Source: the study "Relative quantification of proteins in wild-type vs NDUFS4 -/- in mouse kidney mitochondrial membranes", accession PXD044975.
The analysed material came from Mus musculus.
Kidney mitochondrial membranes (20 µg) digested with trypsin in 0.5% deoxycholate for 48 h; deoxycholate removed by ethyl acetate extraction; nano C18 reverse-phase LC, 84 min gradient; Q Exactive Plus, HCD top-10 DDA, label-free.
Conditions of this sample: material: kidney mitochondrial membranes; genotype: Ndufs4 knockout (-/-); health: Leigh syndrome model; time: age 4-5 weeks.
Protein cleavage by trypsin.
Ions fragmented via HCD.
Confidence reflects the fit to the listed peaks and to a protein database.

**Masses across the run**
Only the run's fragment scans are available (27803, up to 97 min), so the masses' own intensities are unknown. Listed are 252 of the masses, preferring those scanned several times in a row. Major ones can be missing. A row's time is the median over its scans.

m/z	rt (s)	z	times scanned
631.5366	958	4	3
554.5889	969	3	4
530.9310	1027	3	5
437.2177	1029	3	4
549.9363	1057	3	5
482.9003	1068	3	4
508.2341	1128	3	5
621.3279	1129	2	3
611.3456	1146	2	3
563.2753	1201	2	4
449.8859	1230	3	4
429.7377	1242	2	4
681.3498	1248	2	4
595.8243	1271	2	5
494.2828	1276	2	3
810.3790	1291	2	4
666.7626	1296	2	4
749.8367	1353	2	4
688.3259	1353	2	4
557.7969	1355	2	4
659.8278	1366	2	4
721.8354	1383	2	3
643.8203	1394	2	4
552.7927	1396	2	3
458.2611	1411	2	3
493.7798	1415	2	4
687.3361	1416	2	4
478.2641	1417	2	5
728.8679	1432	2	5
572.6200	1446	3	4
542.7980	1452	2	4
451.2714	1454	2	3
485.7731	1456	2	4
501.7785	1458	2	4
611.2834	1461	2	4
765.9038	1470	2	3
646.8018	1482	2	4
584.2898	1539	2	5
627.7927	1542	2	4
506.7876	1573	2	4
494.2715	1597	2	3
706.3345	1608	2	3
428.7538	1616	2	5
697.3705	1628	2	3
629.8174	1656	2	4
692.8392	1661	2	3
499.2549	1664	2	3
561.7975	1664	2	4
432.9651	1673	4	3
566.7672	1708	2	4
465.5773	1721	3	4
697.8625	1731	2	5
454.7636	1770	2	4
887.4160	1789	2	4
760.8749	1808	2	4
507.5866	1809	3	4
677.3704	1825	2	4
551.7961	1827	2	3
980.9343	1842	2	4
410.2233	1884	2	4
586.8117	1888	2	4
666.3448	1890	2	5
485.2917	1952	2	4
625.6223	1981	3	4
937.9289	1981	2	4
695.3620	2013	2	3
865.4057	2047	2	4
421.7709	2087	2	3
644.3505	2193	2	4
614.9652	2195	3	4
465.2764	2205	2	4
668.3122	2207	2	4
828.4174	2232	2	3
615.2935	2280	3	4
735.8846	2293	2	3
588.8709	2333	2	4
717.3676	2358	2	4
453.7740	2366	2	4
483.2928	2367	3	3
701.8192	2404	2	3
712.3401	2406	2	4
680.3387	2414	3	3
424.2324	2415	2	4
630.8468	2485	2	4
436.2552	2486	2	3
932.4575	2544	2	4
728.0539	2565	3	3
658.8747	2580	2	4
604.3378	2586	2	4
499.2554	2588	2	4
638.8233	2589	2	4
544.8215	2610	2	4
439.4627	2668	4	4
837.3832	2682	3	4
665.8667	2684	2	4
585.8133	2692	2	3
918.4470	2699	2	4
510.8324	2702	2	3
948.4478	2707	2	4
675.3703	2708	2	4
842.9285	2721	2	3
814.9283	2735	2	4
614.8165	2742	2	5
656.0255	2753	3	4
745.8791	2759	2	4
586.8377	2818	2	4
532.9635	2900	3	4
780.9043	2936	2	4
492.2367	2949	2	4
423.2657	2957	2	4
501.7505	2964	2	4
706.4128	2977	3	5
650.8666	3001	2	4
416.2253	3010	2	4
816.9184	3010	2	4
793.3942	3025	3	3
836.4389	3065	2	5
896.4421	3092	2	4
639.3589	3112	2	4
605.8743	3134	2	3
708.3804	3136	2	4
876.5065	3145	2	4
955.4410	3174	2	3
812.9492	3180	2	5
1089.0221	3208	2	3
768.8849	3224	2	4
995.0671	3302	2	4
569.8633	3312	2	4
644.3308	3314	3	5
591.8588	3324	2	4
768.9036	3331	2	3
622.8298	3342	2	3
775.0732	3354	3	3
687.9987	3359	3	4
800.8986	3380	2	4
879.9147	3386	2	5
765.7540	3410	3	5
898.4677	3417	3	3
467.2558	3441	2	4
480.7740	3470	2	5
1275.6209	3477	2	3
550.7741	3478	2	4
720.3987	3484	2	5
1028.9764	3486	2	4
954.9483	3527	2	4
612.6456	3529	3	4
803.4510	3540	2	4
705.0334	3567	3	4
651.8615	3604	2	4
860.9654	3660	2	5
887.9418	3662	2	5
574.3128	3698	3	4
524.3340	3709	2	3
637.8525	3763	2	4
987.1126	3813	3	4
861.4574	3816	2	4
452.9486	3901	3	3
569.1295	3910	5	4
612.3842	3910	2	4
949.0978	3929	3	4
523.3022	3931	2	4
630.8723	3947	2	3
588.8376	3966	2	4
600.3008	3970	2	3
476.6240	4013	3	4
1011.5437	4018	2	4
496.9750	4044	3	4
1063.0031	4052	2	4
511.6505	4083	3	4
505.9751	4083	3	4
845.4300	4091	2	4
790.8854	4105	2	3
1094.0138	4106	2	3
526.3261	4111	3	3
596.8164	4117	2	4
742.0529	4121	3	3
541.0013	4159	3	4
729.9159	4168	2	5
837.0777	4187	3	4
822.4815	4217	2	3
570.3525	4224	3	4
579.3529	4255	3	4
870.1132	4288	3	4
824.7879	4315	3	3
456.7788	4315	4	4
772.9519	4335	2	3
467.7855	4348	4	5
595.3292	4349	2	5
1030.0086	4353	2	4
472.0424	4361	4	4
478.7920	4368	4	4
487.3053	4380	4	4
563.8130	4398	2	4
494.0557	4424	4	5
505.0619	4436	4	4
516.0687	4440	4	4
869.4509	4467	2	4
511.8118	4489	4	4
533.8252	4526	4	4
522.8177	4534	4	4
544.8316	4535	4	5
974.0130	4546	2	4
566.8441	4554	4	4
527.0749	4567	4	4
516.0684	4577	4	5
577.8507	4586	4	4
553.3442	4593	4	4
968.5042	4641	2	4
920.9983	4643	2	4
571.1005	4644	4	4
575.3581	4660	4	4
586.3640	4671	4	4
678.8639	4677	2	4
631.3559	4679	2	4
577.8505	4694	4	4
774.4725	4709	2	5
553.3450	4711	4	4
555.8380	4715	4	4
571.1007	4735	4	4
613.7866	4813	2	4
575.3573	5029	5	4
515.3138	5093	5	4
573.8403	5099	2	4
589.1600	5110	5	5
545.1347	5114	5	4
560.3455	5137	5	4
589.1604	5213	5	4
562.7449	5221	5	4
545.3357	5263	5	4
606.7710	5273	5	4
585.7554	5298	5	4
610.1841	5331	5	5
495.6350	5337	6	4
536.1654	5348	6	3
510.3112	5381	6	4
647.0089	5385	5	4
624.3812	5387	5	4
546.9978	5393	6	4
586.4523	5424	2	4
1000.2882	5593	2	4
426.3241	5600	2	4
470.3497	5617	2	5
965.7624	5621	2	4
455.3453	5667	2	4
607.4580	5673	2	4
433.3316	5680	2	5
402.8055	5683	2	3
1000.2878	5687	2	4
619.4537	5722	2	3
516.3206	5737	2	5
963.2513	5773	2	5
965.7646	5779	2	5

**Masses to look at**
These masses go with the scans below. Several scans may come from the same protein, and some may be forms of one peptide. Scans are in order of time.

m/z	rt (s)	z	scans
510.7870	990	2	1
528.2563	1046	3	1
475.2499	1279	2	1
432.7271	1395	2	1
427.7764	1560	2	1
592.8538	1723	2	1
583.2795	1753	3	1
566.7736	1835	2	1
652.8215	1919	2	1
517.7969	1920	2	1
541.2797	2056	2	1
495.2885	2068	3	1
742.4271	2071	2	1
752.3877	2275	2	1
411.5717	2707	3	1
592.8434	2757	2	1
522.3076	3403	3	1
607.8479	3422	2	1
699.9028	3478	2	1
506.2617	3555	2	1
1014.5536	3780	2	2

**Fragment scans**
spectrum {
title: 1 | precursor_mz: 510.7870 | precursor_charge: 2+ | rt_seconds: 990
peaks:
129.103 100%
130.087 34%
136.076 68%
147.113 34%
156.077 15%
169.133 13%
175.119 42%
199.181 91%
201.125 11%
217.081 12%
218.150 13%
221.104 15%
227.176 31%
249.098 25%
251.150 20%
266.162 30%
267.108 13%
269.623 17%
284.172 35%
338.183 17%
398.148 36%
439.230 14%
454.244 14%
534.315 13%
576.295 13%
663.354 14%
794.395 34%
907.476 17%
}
Potential peptides:
1) ILMEHIHK (confidence 0.99)
Protein: Large ribosomal subunit protein eL19 (Rpl19, P84099)
Fragment annotation: 129.103 (y1-18); 199.181 (a2); 398.148 (int. MEH); 284.172 (y2); 794.395 (y6); 130.087 (y1-17); 147.113 (y1); 227.176 (b2); 266.162 (y2-18); 249.098 (int. EH-18); 251.150 (int. HI); 907.476 (y7); 663.354 (y5); 454.244 (y7^2+); 267.108 (int. EH); 534.315 (y4)

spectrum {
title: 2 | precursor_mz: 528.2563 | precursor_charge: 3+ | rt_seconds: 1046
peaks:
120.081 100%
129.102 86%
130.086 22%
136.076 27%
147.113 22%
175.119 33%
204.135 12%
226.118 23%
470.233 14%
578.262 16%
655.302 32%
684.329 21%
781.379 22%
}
Potential peptides:
1) KPGEENFPVDEHGK (confidence 0.90)
Protein: Aldo-keto reductase family 1 member C21 (Akr1c21, Q91WR5)
Fragment annotation: 120.081 (imm. F); 129.102 (y1-18); 655.302 (b6); 147.113 (y1); 781.379 (y7); 130.086 (y1-17); 684.329 (y6); 470.233 (y4); 204.135 (y2)

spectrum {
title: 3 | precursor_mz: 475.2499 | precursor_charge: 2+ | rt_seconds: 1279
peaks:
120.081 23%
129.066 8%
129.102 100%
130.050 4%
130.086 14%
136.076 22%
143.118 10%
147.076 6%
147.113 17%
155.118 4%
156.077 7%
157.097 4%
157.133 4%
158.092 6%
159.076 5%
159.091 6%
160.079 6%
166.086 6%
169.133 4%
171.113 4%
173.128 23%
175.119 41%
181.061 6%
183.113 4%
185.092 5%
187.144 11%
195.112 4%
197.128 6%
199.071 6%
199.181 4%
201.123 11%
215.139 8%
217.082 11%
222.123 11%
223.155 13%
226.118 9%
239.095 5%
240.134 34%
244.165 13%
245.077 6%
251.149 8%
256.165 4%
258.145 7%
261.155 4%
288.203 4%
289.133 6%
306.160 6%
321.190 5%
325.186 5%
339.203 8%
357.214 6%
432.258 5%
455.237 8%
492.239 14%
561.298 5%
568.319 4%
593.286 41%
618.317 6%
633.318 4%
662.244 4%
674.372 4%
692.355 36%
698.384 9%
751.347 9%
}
Potential peptides:
1) EKVTWMR (confidence 0.99)
Protein: Large ribosomal subunit protein eL19 (Rpl19, P84099)
Fragment annotation: 175.119 (y1); 593.286 (y4); 692.355 (y5); 240.134 (b2-18); 492.239 (y3); 339.203 (b3-18); 258.145 (b2); 289.133 (y2-17); 357.214 (b3); 306.160 (y2); 159.091 (imm. W); 158.092 (y1-17)

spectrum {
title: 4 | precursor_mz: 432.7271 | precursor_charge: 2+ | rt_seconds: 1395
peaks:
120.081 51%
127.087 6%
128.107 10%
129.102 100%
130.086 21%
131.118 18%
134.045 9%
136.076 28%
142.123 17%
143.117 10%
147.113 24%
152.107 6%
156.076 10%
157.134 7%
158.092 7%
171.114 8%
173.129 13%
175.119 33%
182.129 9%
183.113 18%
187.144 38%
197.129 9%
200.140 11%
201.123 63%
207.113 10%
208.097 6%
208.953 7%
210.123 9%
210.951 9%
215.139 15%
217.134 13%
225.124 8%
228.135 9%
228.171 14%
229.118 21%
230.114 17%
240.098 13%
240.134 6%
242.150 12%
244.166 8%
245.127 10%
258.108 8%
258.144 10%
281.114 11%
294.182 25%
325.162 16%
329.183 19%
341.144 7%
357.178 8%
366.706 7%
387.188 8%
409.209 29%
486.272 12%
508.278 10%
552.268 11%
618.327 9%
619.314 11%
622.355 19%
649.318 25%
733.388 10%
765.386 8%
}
Potential peptides:
1) VEQVKFD (confidence 0.85)
Protein: Villin-1 (Vil1, Q62468)
Fragment annotation: 201.123 (a2); 120.081 (imm. F); 409.209 (y3); 229.118 (b2); 329.183 (a3); 619.314 (y5-17); 281.114 (y2); 508.278 (y4); 618.327 (y5-18); 134.045 (y1); 357.178 (b3); 765.386 (y6)

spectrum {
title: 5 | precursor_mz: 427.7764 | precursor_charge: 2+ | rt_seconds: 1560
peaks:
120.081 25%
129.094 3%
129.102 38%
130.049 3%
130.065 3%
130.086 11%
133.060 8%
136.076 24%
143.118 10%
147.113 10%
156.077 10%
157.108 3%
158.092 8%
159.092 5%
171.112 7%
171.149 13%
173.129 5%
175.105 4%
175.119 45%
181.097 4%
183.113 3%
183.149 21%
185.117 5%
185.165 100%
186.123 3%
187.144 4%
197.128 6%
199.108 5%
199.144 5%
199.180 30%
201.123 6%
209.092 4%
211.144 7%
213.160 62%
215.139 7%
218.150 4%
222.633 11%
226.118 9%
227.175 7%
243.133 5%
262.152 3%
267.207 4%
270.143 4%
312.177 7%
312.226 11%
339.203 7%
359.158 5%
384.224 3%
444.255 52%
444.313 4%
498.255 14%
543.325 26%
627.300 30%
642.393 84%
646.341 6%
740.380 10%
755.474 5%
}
Potential peptides:
1) VIVVPTAR (confidence 0.98)
Protein: Isoleucine--tRNA ligase, mitochondrial (Iars2, Q8BIJ6)
Fragment annotation: 185.165 (a2); 642.393 (y6); 213.160 (b2); 444.255 (y4); 175.119 (y1); 543.325 (y5); 171.149 (int. VV-28); 222.633 (y4^2+); 312.226 (b3); 158.092 (y1-17); 171.112 (int. PT-28); 197.128 (int. VP); 199.144 (int. VV); 199.108 (int. PT); 755.474 (y7); 181.097 (int. PT-18); 270.143 (int. PTA); 157.108 (y1-18)

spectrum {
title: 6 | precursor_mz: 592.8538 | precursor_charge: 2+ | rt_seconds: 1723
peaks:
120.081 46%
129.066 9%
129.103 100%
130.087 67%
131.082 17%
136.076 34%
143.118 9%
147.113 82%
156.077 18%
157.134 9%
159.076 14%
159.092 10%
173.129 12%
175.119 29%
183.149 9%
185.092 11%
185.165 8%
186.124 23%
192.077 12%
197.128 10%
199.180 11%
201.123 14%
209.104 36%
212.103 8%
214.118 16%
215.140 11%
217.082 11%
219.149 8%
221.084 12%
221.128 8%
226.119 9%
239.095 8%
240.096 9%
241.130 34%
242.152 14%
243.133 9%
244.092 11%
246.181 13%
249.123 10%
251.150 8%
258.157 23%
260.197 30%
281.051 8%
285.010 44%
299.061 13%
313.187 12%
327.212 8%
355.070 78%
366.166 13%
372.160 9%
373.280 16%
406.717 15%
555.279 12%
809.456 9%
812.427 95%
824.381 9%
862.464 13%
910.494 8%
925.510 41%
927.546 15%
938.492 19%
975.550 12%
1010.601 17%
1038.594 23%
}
Potential peptides:
1) TRPLTQDLLK (confidence 0.65)
Protein: Villin-1 (Vil1, Q62468), if the peptide is right
Fragment annotation: 129.103 (y1-18); 812.427 (b7); 147.113 (y1); 130.087 (y1-17); 925.510 (b8); 241.130 (b2-17); 260.197 (y2); 258.157 (b2); 1038.594 (b9); 1010.601 (a9); 373.280 (y3); 927.546 (y8); 406.717 (b7^2+); 555.279 (int. PLTQD); 327.212 (a3)

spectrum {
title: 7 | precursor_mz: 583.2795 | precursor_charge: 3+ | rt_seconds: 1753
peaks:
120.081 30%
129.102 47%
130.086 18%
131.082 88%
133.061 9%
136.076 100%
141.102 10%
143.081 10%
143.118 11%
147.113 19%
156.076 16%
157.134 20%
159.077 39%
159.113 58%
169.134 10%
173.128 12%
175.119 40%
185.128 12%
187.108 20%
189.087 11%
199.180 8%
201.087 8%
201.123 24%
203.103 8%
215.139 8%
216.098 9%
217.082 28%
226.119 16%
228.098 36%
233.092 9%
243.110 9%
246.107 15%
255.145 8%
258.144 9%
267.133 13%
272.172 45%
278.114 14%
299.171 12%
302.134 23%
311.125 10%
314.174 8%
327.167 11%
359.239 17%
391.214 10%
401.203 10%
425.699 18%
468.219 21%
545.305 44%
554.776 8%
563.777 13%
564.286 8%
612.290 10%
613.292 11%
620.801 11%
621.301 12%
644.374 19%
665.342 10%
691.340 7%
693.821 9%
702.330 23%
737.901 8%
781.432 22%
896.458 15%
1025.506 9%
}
Potential peptides:
1) SASVYNTEDHVGEAIR (confidence 0.99)
Protein: Aldo-keto reductase family 1 member C21 (Akr1c21, Q91WR5)
Fragment annotation: 136.076 (imm. Y); 131.082 (a2); 159.113 (int. SV-28); 545.305 (y5); 175.119 (y1); 159.077 (b2); 228.098 (b3-18); 702.330 (y12^2+); 781.432 (y7); 157.134 (int. AI-28); 187.108 (int. SV); 644.374 (y6); 359.239 (y3); 246.107 (b3); 896.458 (y8); 278.114 (int. YN); 563.777 (y10^2+); 185.128 (int. AI); 621.301 (y11^2+ iso1); 327.167 (b4-18); 620.801 (y11^2+); 391.214 (y7^2+); 612.290 (y11-17^2+); 1025.506 (y9); 693.821 (y12-17^2+); 216.098 (int. NT); 258.144 (int. ASV); 314.174 (y6-17^2+); 201.087 (int. EA); 554.776 (y10-18^2+)

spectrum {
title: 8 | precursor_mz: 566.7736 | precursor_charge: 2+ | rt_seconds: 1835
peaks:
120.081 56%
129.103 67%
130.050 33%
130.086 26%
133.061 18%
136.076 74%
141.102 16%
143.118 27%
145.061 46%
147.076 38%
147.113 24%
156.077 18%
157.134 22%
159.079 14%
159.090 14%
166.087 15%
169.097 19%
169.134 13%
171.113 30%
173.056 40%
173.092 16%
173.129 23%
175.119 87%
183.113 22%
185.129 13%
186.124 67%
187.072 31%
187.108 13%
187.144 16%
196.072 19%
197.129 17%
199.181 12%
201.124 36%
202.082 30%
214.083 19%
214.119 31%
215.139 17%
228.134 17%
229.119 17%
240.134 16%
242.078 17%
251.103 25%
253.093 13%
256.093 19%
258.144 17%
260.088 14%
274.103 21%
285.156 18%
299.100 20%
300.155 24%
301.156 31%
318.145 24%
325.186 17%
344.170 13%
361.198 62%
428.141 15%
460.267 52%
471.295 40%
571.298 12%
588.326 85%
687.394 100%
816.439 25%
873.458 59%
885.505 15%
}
Potential peptides:
1) DGSGEVQVWR (confidence 0.99)
Protein: Villin-1 (Vil1, Q62468)
Fragment annotation: 687.394 (y5); 175.119 (y1); 588.326 (y4); 361.198 (y2); 873.458 (y7); 460.267 (y3); 145.061 (a2); 173.056 (b2); 202.082 (int. GSG); 816.439 (y6); 274.103 (int. SGE); 299.100 (b4-18); 256.093 (int. SGE-18); 242.078 (b3-18); 428.141 (b5-18); 159.090 (imm. W); 260.088 (b3); 344.170 (y2-17); 571.298 (y4-17)

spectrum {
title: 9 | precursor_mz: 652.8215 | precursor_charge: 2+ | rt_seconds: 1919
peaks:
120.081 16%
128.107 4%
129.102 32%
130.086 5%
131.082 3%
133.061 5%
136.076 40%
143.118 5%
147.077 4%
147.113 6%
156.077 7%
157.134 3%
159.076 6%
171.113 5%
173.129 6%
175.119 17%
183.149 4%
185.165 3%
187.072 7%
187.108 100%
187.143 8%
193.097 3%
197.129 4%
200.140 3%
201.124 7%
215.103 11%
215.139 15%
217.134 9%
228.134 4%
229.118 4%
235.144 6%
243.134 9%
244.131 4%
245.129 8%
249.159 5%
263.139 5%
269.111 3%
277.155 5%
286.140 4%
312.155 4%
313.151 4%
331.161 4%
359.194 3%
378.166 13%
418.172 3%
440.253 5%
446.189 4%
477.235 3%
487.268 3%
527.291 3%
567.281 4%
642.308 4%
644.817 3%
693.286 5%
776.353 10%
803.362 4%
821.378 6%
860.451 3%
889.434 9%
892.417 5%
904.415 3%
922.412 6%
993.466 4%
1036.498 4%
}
Potential peptides:
1) DVYVDSKDPVPA (confidence 0.45)
Protein: NADH dehydrogenase [ubiquinone] 1 alpha subcomplex assembly factor 4 (Ndufaf4, Q9D1H6), if the peptide is right
Fragment annotation: 187.108 (y2); 136.076 (imm. Y); 378.166 (b3); 215.103 (b2); 922.412 (b8); 440.253 (int. KDPV); 446.189 (int. DSKD); 331.161 (int. DSK); 312.155 (int. DPV); 313.151 (int. DSK-18); 477.235 (b4)

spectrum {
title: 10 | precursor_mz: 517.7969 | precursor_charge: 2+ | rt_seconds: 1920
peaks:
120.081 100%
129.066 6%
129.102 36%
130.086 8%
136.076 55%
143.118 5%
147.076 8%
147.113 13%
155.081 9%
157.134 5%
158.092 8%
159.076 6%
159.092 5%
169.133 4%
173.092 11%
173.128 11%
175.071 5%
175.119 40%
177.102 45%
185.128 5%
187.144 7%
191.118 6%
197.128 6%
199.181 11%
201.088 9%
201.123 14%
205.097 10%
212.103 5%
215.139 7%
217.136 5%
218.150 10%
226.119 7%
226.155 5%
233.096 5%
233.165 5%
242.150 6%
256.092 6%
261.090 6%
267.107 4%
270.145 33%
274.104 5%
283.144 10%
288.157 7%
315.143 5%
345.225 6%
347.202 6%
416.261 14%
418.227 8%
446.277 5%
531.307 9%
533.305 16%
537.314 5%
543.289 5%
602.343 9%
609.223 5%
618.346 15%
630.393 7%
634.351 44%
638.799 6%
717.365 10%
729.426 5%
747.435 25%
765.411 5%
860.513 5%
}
Potential peptides:
1) SSLLTSVATR (confidence 0.99)
Protein: Isoleucine--tRNA ligase, mitochondrial (Iars2, Q8BIJ6)
Fragment annotation: 634.351 (y6); 175.119 (y1); 270.145 (b3-18); 747.435 (y7); 533.305 (y5); 158.092 (y1-17); 147.076 (a2); 288.157 (b3); 347.202 (y3); 446.277 (y4); 729.426 (y7-18); 860.513 (y8); 175.071 (b2)

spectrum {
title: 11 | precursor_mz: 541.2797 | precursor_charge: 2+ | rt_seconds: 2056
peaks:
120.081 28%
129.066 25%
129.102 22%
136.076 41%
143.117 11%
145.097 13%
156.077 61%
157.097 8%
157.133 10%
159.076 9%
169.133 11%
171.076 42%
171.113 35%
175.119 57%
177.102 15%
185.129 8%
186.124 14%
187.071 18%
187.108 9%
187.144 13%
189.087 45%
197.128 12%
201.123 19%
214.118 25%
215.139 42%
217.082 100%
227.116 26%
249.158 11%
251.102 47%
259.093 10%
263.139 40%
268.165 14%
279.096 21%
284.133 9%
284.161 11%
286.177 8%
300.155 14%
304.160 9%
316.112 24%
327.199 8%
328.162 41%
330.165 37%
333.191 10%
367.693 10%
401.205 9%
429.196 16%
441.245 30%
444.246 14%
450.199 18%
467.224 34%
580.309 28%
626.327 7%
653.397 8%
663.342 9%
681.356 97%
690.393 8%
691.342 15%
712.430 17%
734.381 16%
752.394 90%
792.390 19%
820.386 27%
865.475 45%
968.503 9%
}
Potential peptides:
1) TDLATIYER (confidence 0.99)
Protein: V-type proton ATPase subunit B, brain isoform (Atp6v1b2, P62814) (or a close relative)
Fragment annotation: 217.082 (b2); 681.356 (y5); 752.394 (y6); 175.119 (y1); 865.475 (y7); 189.087 (a2); 215.139 (int. TI); 136.076 (imm. Y); 330.165 (b3); 467.224 (y3); 580.309 (y4); 450.199 (y3-17); 734.381 (y6-18); 300.155 (int. DLA); 268.165 (int. LAT-18); 187.144 (int. TI-28); 197.128 (int. TI-18); 157.133 (int. LA-28); 367.693 (y6-18^2+); 401.205 (b4); 304.160 (y2); 663.342 (y5-18); 286.177 (int. LAT); 185.129 (int. LA)

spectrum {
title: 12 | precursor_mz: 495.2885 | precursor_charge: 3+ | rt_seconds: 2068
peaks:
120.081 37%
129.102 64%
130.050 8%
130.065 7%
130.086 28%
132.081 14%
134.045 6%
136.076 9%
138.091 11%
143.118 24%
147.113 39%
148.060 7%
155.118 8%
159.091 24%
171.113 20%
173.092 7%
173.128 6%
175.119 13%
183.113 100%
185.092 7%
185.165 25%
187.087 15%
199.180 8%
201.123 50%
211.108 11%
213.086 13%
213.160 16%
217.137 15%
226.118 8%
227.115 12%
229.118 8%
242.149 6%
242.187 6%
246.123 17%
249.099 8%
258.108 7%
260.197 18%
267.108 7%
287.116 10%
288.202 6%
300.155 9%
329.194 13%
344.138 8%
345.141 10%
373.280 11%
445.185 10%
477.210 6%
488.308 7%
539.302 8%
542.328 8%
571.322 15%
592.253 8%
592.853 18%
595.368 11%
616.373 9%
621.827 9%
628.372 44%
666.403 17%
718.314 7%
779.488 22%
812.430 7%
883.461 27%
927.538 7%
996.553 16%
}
Potential peptides:
1) EVATRPLTQDLLK (confidence 0.99)
Protein: Villin-1 (Vil1, Q62468)
Fragment annotation: 129.102 (y1-18); 201.123 (a2); 628.372 (y11^2+); 147.113 (y1); 130.086 (y1-17); 260.197 (y2); 592.853 (y10^2+); 996.553 (b9); 329.194 (int. ATR); 373.280 (y3); 211.108 (b2-18); 345.141 (int. TQD); 300.155 (b3); 229.118 (b2); 542.328 (y9^2+); 488.308 (y4); 242.187 (y2-18)

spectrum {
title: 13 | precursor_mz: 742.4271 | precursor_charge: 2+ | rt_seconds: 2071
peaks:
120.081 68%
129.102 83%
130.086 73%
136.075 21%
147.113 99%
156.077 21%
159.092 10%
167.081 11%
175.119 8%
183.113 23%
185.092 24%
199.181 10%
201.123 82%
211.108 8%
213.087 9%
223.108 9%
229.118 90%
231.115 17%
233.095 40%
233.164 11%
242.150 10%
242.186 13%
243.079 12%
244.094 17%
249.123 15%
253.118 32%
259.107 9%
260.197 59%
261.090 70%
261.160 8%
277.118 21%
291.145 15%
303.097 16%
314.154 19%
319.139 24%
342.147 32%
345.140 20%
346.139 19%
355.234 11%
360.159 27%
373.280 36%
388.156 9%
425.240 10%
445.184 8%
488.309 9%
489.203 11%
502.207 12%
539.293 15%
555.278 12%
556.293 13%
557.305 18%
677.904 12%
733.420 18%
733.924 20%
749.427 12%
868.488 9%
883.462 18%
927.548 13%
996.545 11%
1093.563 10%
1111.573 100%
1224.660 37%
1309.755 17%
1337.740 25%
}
The same neutral mass as scan 12, in a different charge state and at about the same time. The peaks in common include scan 12's b2, b9, y1, y2, y3 and y4.
Potential peptides:
1) EVATRPLTQDLLK (confidence 0.99)
Protein: Villin-1 (Vil1, Q62468)
Fragment annotation: 1111.573 (b10); 147.113 (y1); 229.118 (b2); 129.102 (y1-18); 201.123 (a2); 130.086 (y1-17); 260.197 (y2); 1224.660 (b11); 373.280 (y3); 1337.740 (b12); 345.140 (int. TQD); 733.924 (prec-18^2+ iso1); 733.420 (prec-18^2+); 557.305 (b5); 1309.755 (a12); 244.094 (int. QD); 539.293 (b5-18); 927.548 (y8); 556.293 (b10^2+); 242.186 (y2-18); 749.427 (b7-18); 555.278 (int. PLTQD); 677.904 (y12^2+); 996.545 (b9); 1093.563 (b10-18); 488.309 (y4); 868.488 (b8); 211.108 (b2-18)

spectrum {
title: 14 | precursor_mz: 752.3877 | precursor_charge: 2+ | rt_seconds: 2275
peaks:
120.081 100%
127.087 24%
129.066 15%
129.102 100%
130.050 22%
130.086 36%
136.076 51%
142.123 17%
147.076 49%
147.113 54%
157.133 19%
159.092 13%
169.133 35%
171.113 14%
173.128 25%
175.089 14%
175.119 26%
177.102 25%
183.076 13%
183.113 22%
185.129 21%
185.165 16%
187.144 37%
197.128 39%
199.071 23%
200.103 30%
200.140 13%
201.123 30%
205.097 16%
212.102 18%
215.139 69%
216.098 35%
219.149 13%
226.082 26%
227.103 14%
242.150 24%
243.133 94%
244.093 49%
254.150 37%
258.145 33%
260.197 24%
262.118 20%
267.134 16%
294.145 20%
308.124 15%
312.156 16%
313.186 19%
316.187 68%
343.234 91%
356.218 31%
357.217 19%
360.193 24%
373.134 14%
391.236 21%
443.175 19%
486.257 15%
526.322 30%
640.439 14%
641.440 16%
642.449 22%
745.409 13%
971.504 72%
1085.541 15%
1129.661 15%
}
Potential peptides:
1) LTGFNPETDSVPVK (confidence 0.90)
Protein: Isoleucine--tRNA ligase, mitochondrial (Iars2, Q8BIJ6)
Fragment annotation: 120.081 (imm. F); 129.102 (y1-18); 343.234 (y3); 971.504 (y9); 215.139 (b2); 147.113 (y1); 197.128 (b2-18); 187.144 (a2); 254.150 (b3-18); 130.086 (y1-17); 443.175 (int. PETD); 1085.541 (y10); 486.257 (y9^2+); 745.409 (y7)

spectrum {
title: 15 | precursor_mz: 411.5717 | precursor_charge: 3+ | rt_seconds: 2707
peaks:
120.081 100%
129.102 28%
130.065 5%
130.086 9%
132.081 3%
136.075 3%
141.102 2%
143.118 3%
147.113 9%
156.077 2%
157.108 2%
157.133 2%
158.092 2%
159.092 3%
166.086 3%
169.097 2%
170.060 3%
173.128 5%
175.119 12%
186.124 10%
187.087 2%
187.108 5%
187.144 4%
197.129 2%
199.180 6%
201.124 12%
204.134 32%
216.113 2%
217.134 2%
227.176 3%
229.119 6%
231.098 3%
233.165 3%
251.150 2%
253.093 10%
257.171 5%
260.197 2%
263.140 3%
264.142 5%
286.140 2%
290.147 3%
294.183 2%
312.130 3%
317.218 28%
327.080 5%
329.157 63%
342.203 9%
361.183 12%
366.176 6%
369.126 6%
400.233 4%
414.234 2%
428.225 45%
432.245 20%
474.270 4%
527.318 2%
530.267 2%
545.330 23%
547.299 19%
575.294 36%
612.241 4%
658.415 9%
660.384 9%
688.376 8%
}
Potential peptides:
1) RGDVFLLDLGK (confidence 0.99)
Protein: Villin-1 (Vil1, Q62468)
Fragment annotation: 120.081 (imm. F); 329.157 (b3); 428.225 (b4); 575.294 (b5); 204.134 (y2); 317.218 (y3); 129.102 (y1-18); 545.330 (y5); 432.245 (y4); 547.299 (a5); 201.124 (int. LD-28); 186.124 (y2-18); 147.113 (y1); 342.203 (int. LLD); 130.086 (y1-17); 658.415 (y6); 660.384 (a6); 688.376 (b6); 199.180 (int. LL-28); 229.119 (int. LD); 187.108 (y2-17); 400.233 (a4); 227.176 (int. LL); 312.130 (b3-17); 527.318 (y5-18); 156.077 (b3-18^2+); 414.234 (y4-18); 286.140 (int. DLG)

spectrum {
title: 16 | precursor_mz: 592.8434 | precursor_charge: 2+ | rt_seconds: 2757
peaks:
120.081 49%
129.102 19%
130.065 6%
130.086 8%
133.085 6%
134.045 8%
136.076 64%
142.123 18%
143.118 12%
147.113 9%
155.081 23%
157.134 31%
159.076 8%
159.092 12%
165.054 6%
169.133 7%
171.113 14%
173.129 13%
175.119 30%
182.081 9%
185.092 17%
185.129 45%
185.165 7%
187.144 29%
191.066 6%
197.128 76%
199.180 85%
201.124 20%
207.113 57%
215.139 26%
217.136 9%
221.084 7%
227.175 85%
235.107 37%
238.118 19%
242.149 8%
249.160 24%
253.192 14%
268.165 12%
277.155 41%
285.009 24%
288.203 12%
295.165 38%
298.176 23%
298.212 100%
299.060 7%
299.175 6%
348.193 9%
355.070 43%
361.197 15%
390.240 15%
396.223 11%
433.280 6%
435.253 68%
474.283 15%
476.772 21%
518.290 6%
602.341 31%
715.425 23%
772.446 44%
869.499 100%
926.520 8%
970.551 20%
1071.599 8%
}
Potential peptides:
1) ITTPGIQIWR (confidence 0.99)
Protein: Villin-1 (Vil1, Q62468)
Fragment annotation: 869.499 (y7); 197.128 (b2-18); 435.253 (y7^2+); 772.446 (y6); 602.341 (y4); 175.119 (y1); 187.144 (a2); 215.139 (b2); 715.425 (y5); 298.176 (b3-18); 476.772 (y8-18^2+); 970.551 (y8); 361.197 (y2); 474.283 (y3); 268.165 (int. PGI); 159.092 (imm. W); 396.223 (int. PGIQ); 1071.599 (y9)

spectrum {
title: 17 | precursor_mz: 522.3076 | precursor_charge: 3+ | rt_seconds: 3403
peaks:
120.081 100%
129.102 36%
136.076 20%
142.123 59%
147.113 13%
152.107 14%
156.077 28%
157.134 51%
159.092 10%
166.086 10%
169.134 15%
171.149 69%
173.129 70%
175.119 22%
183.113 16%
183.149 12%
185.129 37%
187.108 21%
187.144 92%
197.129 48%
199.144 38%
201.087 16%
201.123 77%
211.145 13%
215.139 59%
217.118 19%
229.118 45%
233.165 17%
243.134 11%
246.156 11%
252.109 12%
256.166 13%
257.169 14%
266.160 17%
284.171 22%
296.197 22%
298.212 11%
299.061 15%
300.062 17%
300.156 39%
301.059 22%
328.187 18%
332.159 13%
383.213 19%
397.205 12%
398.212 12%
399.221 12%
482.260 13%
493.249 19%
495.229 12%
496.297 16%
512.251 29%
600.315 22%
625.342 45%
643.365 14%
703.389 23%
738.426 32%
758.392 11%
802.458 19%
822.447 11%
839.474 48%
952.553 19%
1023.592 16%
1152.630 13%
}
Potential peptides:
1) ITVVEALTLLNNHK (confidence 0.99)
Protein: NADH dehydrogenase [ubiquinone] 1 alpha subcomplex assembly factor 4 (Ndufaf4, Q9D1H6)
Fragment annotation: 187.144 (a2); 215.139 (b2); 197.129 (b2-18); 839.474 (y7); 625.342 (y5); 300.156 (int. VEA); 129.102 (y1-18); 738.426 (y6); 512.251 (y4); 284.171 (y2); 296.197 (b3-18); 952.553 (y8); 328.187 (int. VVE); 266.160 (y2-18); 1023.592 (y9); 1152.630 (y10); 147.113 (y1); 399.221 (int. VVEA); 398.212 (y3); 495.229 (y4-17); 822.447 (y7-17)

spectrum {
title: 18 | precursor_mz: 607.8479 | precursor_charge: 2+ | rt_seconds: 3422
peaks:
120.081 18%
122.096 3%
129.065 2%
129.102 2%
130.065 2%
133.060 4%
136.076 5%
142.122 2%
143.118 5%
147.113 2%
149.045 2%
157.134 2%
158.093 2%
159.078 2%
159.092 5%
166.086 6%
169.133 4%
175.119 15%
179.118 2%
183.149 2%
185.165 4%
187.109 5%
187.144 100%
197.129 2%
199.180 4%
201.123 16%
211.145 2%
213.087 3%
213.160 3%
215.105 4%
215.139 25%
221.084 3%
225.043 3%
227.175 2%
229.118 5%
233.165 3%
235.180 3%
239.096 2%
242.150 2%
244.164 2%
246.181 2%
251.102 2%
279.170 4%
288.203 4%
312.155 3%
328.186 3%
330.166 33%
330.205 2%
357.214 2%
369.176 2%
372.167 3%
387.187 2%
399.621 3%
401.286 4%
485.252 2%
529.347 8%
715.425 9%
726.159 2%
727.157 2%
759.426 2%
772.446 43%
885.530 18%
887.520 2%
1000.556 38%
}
Potential peptides:
1) TLDIGWQLLR (confidence 0.99)
Protein: V-type proton ATPase subunit B, brain isoform (Atp6v1b2, P62814)
Fragment annotation: 187.144 (a2); 772.446 (y6); 1000.556 (y8); 330.166 (b3); 215.139 (b2); 885.530 (y7); 201.123 (int. LD-28); 175.119 (y1); 715.425 (y5); 529.347 (y4); 159.092 (imm. W); 229.118 (int. LD); 288.203 (y2); 401.286 (y3); 199.180 (int. LL-28); 372.167 (int. GWQ); 312.155 (b3-18); 485.252 (int. IGWQ); 197.129 (b2-18); 227.175 (int. LL); 158.093 (y1-17); 242.150 (int. QL)

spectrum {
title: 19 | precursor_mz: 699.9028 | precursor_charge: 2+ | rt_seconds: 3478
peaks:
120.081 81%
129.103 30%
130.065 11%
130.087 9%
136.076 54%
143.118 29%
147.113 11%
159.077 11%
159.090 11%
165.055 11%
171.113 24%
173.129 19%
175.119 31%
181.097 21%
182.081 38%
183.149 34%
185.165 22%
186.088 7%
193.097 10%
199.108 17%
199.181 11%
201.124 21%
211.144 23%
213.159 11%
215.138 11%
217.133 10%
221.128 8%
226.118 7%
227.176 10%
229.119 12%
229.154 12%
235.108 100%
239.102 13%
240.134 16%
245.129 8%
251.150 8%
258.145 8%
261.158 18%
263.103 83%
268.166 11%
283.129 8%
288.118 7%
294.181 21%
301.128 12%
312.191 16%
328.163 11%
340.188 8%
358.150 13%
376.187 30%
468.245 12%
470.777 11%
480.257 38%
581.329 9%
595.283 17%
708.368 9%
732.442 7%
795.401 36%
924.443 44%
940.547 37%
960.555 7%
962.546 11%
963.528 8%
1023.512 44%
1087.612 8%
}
Potential peptides:
1) LPTFPLEQLVNK (confidence 0.70)
Protein: Villin-1 (Vil1, Q62468), if the peptide is right
Fragment annotation: 120.081 (imm. F); 940.547 (y8); 183.149 (a2); 129.103 (y1-18); 211.144 (b2); 294.181 (b3-18); 261.158 (y2); 312.191 (b3); 468.245 (int. PLEQ); 147.113 (y1); 470.777 (y8^2+); 581.329 (int. PLEQL); 130.087 (y1-17); 340.188 (int. PLE); 1087.612 (y9)

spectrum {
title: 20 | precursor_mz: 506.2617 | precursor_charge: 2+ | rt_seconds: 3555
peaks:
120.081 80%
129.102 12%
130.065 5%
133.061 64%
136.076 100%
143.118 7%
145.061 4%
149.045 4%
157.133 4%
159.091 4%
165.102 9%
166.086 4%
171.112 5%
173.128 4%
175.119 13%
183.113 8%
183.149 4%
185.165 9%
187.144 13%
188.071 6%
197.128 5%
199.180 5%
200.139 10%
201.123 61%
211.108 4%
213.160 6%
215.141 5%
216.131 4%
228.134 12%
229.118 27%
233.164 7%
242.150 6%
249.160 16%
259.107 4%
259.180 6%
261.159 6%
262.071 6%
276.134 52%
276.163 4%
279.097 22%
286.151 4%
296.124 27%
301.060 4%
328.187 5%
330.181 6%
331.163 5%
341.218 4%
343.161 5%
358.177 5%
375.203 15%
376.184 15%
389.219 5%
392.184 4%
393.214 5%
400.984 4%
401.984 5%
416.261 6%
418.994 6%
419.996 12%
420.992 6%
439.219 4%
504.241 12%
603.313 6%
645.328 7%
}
Potential peptides:
1) DLFQVIYN (confidence 0.99)
Protein: Disabled homolog 2 (Dab2, P98078)
Fragment annotation: 136.076 (imm. Y); 120.081 (imm. F); 133.061 (y1); 201.123 (a2); 276.134 (int. FQ); 229.118 (b2); 296.124 (y2); 279.097 (y2-17); 375.203 (int. FQV); 376.184 (b3); 504.241 (b4); 228.134 (int. QV); 200.139 (int. QV-28); 185.165 (int. VI-28); 233.164 (int. LF-28); 213.160 (int. VI); 603.313 (b5); 261.159 (int. LF); 358.177 (b3-18); 389.219 (int. LFQ); 211.108 (b2-18); 392.184 (y3-17); 341.218 (int. QVI)

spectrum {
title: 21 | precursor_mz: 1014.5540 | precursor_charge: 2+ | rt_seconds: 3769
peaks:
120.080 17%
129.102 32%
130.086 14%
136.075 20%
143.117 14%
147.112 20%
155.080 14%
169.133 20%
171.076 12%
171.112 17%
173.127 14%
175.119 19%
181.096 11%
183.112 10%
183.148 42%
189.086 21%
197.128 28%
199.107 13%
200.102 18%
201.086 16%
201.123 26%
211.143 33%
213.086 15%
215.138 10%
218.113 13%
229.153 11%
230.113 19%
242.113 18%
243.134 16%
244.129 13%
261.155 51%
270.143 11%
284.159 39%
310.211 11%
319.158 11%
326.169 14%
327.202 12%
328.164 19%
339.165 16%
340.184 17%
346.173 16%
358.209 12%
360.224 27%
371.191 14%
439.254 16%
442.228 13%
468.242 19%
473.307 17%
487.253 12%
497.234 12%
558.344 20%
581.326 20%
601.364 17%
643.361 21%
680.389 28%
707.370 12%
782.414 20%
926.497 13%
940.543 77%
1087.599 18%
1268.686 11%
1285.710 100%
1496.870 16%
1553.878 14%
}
Potential peptides:
1) TSLSSGPLPTFPLEQLVNK (confidence 0.99)
Protein: Villin-1 (Vil1, Q62468)
Fragment annotation: 1285.710 (y11); 940.543 (y8); 261.155 (y2); 284.159 (b3-18); 129.102 (y1-18); 360.224 (y3); 643.361 (y11^2+); 189.086 (b2); 581.326 (int. PLEQL); 147.112 (y1); 328.164 (int. PTF-18); 468.242 (int. PLEQ); 242.113 (int. SGP); 120.080 (imm. F); 340.184 (int. PLE); 601.364 (y5); 473.307 (y4); 346.173 (int. PTF); 130.086 (y1-17); 371.191 (b4-18); 244.129 (y2-17); 327.202 (int. LVN); 487.253 (int. FPLE); 358.209 (int. FPL); 171.076 (b2-18); 1268.686 (y11-17)

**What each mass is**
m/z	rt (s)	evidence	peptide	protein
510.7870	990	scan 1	ILMEHIHK	Rpl19
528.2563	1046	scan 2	KPGEENFPVDEHGK	Akr1c21
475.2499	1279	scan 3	EKVTWMR	Rpl19
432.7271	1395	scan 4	VEQVKFD	Vil1
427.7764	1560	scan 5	VIVVPTAR	Iars2
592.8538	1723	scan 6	TRPLTQDLLK (uncertain)	Vil1, if the peptide is right
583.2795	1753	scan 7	SASVYNTEDHVGEAIR	Akr1c21
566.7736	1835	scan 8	DGSGEVQVWR	Vil1
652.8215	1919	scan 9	DVYVDSKDPVPA (only a guess)	Ndufaf4, if the peptide is right
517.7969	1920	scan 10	SSLLTSVATR	Iars2
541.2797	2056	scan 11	TDLATIYER	Atp6v1b2 (or a close relative)
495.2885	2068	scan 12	EVATRPLTQDLLK	Vil1
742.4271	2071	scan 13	EVATRPLTQDLLK	Vil1
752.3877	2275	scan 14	LTGFNPETDSVPVK	Iars2
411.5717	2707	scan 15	RGDVFLLDLGK	Vil1
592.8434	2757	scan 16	ITTPGIQIWR	Vil1
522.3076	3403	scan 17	ITVVEALTLLNNHK	Ndufaf4
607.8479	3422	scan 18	TLDIGWQLLR	Atp6v1b2
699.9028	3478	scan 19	LPTFPLEQLVNK (uncertain)	Vil1, if the peptide is right
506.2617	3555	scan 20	DLFQVIYN	Dab2
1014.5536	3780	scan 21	TSLSSGPLPTFPLEQLVNK	Vil1

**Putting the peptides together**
- Scans 1 and 3: 2 peptides of Large ribosomal subunit protein eL19 (Rpl19, P84099). These scans cover residues 91-97 and 137-144 of its 196 residues.
- Scans 2 and 7: 2 peptides of Aldo-keto reductase family 1 member C21 (Akr1c21, Q91WR5). These scans cover residues 51-66 and 123-136 of its 323 residues.
- Scans 4, 8, 12, 13, 15, 16 and 21: 6 peptides of Villin-1 (Vil1, Q62468). These scans cover residues 14-23, 162-172, 269-281, 370-376, 395-404 and 757-775 of its 827 residues. Scans 6 and 19 may belong here too.
- Scans 5, 10 and 14: 3 peptides of Isoleucine--tRNA ligase, mitochondrial (Iars2, Q8BIJ6). These scans cover residues 634-643, 737-750 and 977-984 of its 1012 residues.
- Scans 11 and 18: 2 peptides of V-type proton ATPase subunit B, brain isoform (Atp6v1b2, P62814). These scans cover residues 329-337 and 476-485 of its 511 residues. 1 of the peptides could also come from a close relative.